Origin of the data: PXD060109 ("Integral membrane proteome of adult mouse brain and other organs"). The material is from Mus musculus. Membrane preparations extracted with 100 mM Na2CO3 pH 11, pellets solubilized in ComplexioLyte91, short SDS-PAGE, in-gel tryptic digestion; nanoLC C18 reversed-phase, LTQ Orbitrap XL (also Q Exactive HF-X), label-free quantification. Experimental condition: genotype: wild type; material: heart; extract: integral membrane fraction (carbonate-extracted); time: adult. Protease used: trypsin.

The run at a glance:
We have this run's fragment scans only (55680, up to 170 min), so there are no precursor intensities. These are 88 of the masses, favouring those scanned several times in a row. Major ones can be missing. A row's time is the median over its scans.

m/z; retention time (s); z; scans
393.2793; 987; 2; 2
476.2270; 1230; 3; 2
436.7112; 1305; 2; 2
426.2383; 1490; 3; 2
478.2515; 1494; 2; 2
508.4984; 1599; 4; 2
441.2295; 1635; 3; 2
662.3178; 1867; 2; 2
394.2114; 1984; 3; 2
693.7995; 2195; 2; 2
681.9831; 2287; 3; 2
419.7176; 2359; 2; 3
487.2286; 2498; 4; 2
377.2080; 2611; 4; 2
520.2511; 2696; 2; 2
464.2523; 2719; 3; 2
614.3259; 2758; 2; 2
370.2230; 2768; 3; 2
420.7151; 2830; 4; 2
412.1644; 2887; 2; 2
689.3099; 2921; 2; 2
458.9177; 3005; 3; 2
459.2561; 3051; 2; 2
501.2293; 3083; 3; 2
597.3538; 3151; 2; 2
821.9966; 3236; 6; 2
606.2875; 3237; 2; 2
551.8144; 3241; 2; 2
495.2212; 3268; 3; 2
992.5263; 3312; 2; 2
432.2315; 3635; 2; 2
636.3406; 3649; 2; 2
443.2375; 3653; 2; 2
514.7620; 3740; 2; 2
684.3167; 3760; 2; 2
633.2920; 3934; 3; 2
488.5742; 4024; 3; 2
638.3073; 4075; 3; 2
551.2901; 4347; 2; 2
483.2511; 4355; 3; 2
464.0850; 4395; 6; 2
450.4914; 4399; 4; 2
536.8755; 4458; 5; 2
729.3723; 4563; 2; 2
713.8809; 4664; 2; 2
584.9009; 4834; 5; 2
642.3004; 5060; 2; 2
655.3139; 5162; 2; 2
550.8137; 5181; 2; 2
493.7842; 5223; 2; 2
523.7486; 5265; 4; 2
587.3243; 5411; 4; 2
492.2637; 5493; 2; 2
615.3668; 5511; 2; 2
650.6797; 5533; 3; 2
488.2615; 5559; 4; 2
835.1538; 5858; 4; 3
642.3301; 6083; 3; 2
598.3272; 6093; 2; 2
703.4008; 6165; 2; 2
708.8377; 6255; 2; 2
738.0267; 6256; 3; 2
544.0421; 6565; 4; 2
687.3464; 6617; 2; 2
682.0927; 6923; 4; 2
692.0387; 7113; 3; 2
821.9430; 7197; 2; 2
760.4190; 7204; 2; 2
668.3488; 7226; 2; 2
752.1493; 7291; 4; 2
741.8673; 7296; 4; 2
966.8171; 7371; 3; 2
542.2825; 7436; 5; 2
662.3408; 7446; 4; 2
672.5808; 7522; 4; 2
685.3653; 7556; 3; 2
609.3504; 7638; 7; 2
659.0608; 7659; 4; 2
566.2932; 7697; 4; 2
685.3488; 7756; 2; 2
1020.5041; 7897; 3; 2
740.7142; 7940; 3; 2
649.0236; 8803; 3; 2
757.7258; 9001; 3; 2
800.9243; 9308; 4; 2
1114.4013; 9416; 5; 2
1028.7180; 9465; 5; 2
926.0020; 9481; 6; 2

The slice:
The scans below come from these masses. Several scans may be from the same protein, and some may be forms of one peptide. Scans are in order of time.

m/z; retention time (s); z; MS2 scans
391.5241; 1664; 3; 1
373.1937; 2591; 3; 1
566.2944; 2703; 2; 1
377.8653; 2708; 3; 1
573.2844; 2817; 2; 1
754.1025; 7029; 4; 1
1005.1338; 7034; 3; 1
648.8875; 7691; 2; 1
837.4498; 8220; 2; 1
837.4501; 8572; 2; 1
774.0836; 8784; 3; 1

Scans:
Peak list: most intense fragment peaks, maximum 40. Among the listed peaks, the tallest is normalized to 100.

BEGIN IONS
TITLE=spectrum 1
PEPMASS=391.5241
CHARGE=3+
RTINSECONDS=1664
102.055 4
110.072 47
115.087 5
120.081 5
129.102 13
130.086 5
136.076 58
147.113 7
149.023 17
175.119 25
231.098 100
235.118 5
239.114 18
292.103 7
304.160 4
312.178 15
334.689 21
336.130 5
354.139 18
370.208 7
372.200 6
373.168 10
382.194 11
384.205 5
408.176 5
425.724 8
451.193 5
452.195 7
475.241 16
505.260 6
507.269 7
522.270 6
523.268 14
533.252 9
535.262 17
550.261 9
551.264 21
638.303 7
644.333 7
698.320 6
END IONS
Possible identities:
* NRTYYYHR (secure, 99%)
Source protein: NADH dehydrogenase [ubiquinone] 1 beta subcomplex subunit 10 (Ndufb10, Q9DCS9)
Annotation: immonium H at 110.072, immonium Y at 136.076, y1 at 175.119, y2 at 312.178, b3 at 372.200, y3 at 475.241, a4 at 507.269, b4 at 535.262, y4 at 638.303, b5 at 698.320

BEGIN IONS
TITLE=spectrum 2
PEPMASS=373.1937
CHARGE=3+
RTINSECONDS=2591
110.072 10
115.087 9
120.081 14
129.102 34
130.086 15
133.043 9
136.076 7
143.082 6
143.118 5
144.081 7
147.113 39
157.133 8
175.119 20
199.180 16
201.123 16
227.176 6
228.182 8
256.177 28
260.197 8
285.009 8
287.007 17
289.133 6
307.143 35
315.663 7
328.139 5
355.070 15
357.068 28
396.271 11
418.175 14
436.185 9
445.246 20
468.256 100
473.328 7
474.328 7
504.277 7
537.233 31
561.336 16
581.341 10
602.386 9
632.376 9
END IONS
Possible identities:
* RVPDITEC[Carbamidomethyl]K (secure, 99%)
Source protein: NADH dehydrogenase [ubiquinone] 1 beta subcomplex subunit 10 (Ndufb10, Q9DCS9)
Annotation: b2-NH3++ at 120.081, y1-H2O at 129.102, y1-NH3 at 130.086, immonium C(cam) at 133.043, y1 at 147.113, a2 at 228.182, b2 at 256.177, y2-H2O at 289.133, y2 at 307.143, y3-H2O at 418.175, y3 at 436.185, b4 at 468.256, y4 at 537.233, b5 at 581.341

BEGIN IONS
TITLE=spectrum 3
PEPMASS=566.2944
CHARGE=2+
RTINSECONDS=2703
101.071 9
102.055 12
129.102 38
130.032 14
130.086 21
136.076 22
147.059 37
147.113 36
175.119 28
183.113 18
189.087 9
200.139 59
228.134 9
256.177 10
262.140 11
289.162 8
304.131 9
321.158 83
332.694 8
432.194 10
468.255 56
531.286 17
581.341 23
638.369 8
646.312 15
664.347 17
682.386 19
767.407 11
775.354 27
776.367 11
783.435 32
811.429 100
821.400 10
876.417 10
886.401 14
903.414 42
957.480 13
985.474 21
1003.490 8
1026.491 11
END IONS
Relative to scan 2, the neutral mass is about 14.01 Da heavier. The peaks in common include scan 2's b2, b4, b5 and y1. Shifted by that mass: that scan's y2 to 321.158.
Possible identities:
* RVPDITEC[Propionamide]K (probable, 90%)
Source protein: NADH dehydrogenase [ubiquinone] 1 beta subcomplex subunit 10 (Ndufb10, Q9DCS9)
Annotation: immonium E at 102.055, y1-H2O at 129.102, y1-NH3 at 130.086, y1 at 147.113, b2 at 256.177, y2-NH3 at 304.131, y2 at 321.158, b6-H2O++ at 332.694, y3-H2O at 432.194, b4 at 468.255, b5 at 581.341, b6 at 682.386, a7 at 783.435, b7 at 811.429, y7 at 876.417, a8 at 957.480, b8 at 985.474

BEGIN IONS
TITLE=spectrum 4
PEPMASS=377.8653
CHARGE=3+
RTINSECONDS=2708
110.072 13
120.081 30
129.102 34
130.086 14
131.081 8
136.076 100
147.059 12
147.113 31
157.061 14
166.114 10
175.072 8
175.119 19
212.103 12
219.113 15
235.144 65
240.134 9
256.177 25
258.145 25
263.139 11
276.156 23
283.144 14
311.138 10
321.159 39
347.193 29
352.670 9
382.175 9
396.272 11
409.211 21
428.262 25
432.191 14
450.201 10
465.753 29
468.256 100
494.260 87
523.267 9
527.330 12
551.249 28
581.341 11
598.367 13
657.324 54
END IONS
Same neutral mass as scan 3, at another charge and at about the same time. The peaks in common include scan 3's b2, b4, b5, y1 and y2.
Possible identities:
* RVPDITEC[Propionamide]K (probable, 90%)
Source protein: NADH dehydrogenase [ubiquinone] 1 beta subcomplex subunit 10 (Ndufb10, Q9DCS9)
Annotation: b2-NH3++ at 120.081, y1-H2O at 129.102, y1-NH3 at 130.086, y1 at 147.113, b2 at 256.177, y2 at 321.159, y3-H2O at 432.191, y3 at 450.201, b4 at 468.256, y4 at 551.249, b5 at 581.341

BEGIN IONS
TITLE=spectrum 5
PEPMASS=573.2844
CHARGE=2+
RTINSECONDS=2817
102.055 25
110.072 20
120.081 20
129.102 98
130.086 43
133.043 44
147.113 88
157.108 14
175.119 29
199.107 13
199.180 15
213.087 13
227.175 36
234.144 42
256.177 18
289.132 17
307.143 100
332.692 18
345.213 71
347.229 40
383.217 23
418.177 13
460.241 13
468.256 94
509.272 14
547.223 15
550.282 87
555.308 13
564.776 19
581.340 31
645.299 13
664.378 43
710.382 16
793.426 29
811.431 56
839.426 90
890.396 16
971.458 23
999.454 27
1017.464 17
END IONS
Against scan 2, the neutral mass is about 27.99 Da heavier. The peaks in common include scan 2's b2, b4, b5, y1 and y2.
Possible identities:
* RVPDIT[Formyl]EC[Carbamidomethyl]K (probable, 90%)
Source protein: NADH dehydrogenase [ubiquinone] 1 beta subcomplex subunit 10 (Ndufb10, Q9DCS9)
Annotation: immonium E at 102.055, y1-H2O at 129.102, y1-NH3 at 130.086, immonium C(cam) at 133.043, y1 at 147.113, int PD at 213.087, b2 at 256.177, y2-H2O at 289.132, y2 at 307.143, y3-H2O at 418.177, b4 at 468.256, y4-H2O at 547.223, precursor-NH3++ at 564.776, b5 at 581.340, b6 at 710.382, a7 at 811.431, b7 at 839.426, y7 at 890.396, y8-H2O at 971.458, b8 at 999.454

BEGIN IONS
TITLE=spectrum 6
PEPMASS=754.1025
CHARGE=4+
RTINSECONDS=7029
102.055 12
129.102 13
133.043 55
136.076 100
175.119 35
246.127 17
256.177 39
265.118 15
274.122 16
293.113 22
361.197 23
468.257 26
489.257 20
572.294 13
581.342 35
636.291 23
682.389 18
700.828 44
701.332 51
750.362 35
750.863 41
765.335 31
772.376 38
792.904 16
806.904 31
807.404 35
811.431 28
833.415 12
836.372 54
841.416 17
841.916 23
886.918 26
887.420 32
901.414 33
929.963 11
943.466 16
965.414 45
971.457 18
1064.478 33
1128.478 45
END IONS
Against scan 2, this peptide measures about 1895.82 Da heavier. Recurring here: scan 2's b2, b4 and b5.
Possible identities:
* RVPDITEC[Carbamidomethyl]KEGDVLC[Carbamidomethyl]IYEAEM[Oxidation]QWR (secure, 99%)
Source protein: NADH dehydrogenase [ubiquinone] 1 beta subcomplex subunit 10 (Ndufb10, Q9DCS9)
Annotation: immonium E at 102.055, immonium C(cam) at 133.043, immonium Y at 136.076, y1 at 175.119, int LC[Carbamidomethyl]-CO at 246.127, b2 at 256.177, int YE-CO at 265.118, int LC[Carbamidomethyl] at 274.122, int YE at 293.113, y2 at 361.197, b4 at 468.257, y3 at 489.257, y4-CH4SO at 572.294, b5 at 581.342, y4 at 636.291, b6 at 682.389, b12++ at 700.828, y5-CH4SO at 701.332, b13++ at 750.362, b13++ M+1 at 750.863, y5 at 765.335, y6-CH4SO at 772.376, b14++ at 806.904, b14++ M+1 at 807.404, b7 at 811.431, y6 at 836.372, b15++ at 886.918, b15++ M+1 at 887.420, y7-CH4SO at 901.414, b16++ at 943.466, y7 at 965.414, b8 at 971.457, y8-CH4SO at 1064.478, y8 at 1128.478

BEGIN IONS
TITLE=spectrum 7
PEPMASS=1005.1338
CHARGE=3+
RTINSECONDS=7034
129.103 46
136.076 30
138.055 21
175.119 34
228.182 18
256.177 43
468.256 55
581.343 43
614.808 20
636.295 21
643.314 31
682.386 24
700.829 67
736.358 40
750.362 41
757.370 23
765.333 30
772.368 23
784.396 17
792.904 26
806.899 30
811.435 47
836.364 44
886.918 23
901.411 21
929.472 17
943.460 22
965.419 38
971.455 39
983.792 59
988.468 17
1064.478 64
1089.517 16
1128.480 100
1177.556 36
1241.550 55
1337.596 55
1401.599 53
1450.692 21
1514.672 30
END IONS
Same neutral mass as scan 6, at another charge and at about the same time. Recurring here: scan 6's b15++, b16++, y1, y4, y5, y6, y7 and y8.
Possible identities:
* RVPDITEC[Carbamidomethyl]KEGDVLC[Carbamidomethyl]IYEAEM[Oxidation]QWR (secure, 99%)
Source protein: NADH dehydrogenase [ubiquinone] 1 beta subcomplex subunit 10 (Ndufb10, Q9DCS9)
Annotation: immonium Y at 136.076, y1 at 175.119, a2 at 228.182, b2 at 256.177, b4 at 468.256, b5 at 581.343, b10++ at 614.808, y4 at 636.295, b11++ at 643.314, b6 at 682.386, b12++ at 700.829, b13++ at 750.362, y5 at 765.333, b14++ at 806.899, b7 at 811.435, y6 at 836.364, b15++ at 886.918, y7-CH4SO at 901.411, b16++ at 943.460, y7 at 965.419, b8 at 971.455, y8-CH4SO at 1064.478, b18++ at 1089.517, y8 at 1128.480, y9-CH4SO at 1177.556, y9 at 1241.550, y10-CH4SO at 1337.596, y10 at 1401.599, y11 at 1514.672

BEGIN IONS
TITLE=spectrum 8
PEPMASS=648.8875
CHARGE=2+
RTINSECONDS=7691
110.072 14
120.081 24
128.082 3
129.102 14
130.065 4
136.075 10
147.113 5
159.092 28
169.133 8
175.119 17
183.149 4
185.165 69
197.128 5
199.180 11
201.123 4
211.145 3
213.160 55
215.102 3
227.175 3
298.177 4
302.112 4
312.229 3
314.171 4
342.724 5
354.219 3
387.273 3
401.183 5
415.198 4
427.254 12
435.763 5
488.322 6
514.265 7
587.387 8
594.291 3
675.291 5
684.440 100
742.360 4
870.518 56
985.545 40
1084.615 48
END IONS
Possible identities:
* LVVDWPVTLVR (secure, 99%)
Source protein: NADH dehydrogenase [ubiquinone] 1 beta subcomplex subunit 10 (Ndufb10, Q9DCS9)
Annotation: immonium W at 159.092, int PV-CO at 169.133, y1 at 175.119, a2 at 185.165, int PV at 197.128, int VT at 201.123, b2 at 213.160, int VD at 215.102, int PVT at 298.177, int DW at 302.112, b3 at 312.229, int VVD at 314.171, y6++ at 342.724, y3 at 387.273, int VDW at 401.183, b4 at 427.254, y7++ at 435.763, y4 at 488.322, y5 at 587.387, y6 at 684.440, y7 at 870.518, y8 at 985.545, y9 at 1084.615

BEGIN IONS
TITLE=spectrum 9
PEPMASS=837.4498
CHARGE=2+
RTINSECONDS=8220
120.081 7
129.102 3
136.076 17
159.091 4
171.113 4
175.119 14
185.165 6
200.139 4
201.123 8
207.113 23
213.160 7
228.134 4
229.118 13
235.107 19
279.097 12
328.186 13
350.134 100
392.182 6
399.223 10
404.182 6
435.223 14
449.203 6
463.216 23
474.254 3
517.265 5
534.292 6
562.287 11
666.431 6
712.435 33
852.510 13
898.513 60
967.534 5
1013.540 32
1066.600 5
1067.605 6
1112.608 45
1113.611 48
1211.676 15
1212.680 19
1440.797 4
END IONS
Possible identities:
* AYDLVVDWPVT[Formyl]LVR (probable, 85%)
Source protein: NADH dehydrogenase [ubiquinone] 1 beta subcomplex subunit 10 (Ndufb10, Q9DCS9)
Annotation: immonium Y at 136.076, immonium W at 159.091, y1 at 175.119, int LV-CO at 185.165, int DL-CO at 201.123, a2 at 207.113, int LV at 213.160, int DL at 229.118, b2 at 235.107, int YD at 279.097, int DLV at 328.186, b3 at 350.134, int YDL at 392.182, a4 at 435.223, b4 at 463.216, a5 at 534.292, b5 at 562.287, y6 at 712.435, y7 at 898.513, y8 at 1013.540, y9 at 1112.608, y9 M+1 at 1113.611, y10 at 1211.676, y10 M+1 at 1212.680

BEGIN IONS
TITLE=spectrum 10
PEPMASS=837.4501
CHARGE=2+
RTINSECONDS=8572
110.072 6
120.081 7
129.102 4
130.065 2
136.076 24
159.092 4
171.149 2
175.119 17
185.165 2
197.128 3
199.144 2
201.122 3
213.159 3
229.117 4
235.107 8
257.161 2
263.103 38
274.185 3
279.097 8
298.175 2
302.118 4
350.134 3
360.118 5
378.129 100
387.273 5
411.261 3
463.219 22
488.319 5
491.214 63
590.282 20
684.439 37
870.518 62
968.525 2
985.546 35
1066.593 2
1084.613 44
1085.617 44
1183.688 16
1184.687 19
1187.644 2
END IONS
Against scan 8, this peptide measures about 377.13 Da heavier. The peaks in common include scan 8's y1, y3, y4, y6, y7, y8 and y9. Moved by the same mass: scan 8's b2 to 590.282 (b5 here).
Possible identities:
* [Formyl]-AYDLVVDWPVTLVR (probable, 85%)
Source protein: NADH dehydrogenase [ubiquinone] 1 beta subcomplex subunit 10 (Ndufb10, Q9DCS9)
Annotation: immonium Y at 136.076, immonium W at 159.092, int VV-CO at 171.149, y1 at 175.119, int LV-CO at 185.165, int PV at 197.128, int VV at 199.144, int VT at 201.122, int LV at 213.159, int DL at 229.117, a2 at 235.107, y2-NH3 at 257.161, b2 at 263.103, y2 at 274.185, int YD at 279.097, int PVT at 298.175, a3 at 350.134, b3-H2O at 360.118, b3 at 378.129, y3 at 387.273, int PVTL at 411.261, a4 at 463.219, y4 at 488.319, b4 at 491.214, b5 at 590.282, y6 at 684.439, y7 at 870.518, y8-NH3 at 968.525, y8 at 985.546, y9 at 1084.613, y9 M+1 at 1085.617, y10 at 1183.688, y10 M+1 at 1184.687

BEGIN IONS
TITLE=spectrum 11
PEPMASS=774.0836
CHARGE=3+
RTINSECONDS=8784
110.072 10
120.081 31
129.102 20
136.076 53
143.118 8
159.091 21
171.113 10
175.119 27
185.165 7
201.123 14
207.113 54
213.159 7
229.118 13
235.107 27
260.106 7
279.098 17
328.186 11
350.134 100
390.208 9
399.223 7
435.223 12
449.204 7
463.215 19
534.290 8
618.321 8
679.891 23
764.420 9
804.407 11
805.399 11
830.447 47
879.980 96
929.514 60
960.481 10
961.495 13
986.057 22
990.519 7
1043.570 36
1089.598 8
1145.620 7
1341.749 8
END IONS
Compared with scan 9, this peptide measures about 646.34 Da heavier. Recurring here: that scan's b2, b3, b4 and y1.
Possible identities:
* AYDLVVDWPVTLVREFIER (probable, 90%)
Source protein: NADH dehydrogenase [ubiquinone] 1 beta subcomplex subunit 10 (Ndufb10, Q9DCS9)
Annotation: immonium F at 120.081, immonium Y at 136.076, immonium W at 159.091, y1 at 175.119, int LV-CO at 185.165, int VT at 201.123, a2 at 207.113, int LV at 213.159, int DL at 229.118, b2 at 235.107, int YD at 279.098, int DLV at 328.186, b3 at 350.134, a4 at 435.223, b4 at 463.215, y11++ at 679.891, y12-NH3++ at 764.420, y13++ at 830.447, y14++ at 879.980, y15++ at 929.514, y16++ at 986.057, y17++ at 1043.570, y9-NH3 at 1145.620, y11-NH3 at 1341.749

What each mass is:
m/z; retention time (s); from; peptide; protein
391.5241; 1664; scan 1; NRTYYYHR; Ndufb10
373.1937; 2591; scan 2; RVPDITEC[Carbamidomethyl]K; Ndufb10
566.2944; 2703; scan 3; RVPDITEC[Propionamide]K; Ndufb10
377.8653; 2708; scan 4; RVPDITEC[Propionamide]K; Ndufb10
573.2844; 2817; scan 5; RVPDIT[Formyl]EC[Carbamidomethyl]K; Ndufb10
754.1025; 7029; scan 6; RVPDITEC[Carbamidomethyl]KEGDVLC[Carbamidomethyl]IYEAEM[Oxidation]QWR; Ndufb10
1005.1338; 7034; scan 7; RVPDITEC[Carbamidomethyl]KEGDVLC[Carbamidomethyl]IYEAEM[Oxidation]QWR; Ndufb10
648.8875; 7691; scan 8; LVVDWPVTLVR; Ndufb10
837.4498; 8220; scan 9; AYDLVVDWPVT[Formyl]LVR; Ndufb10
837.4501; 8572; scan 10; [Formyl]-AYDLVVDWPVTLVR; Ndufb10
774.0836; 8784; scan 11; AYDLVVDWPVTLVREFIER; Ndufb10

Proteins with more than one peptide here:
- Scans 1, 2, 3, 4, 5, 6, 7, 8, 9, 10 and 11: 6 peptides of NADH dehydrogenase [ubiquinone] 1 beta subcomplex subunit 10 (Ndufb10, Q9DCS9). These scans cover residues 36-54, 59-66 and 70-93 of its 176 residues.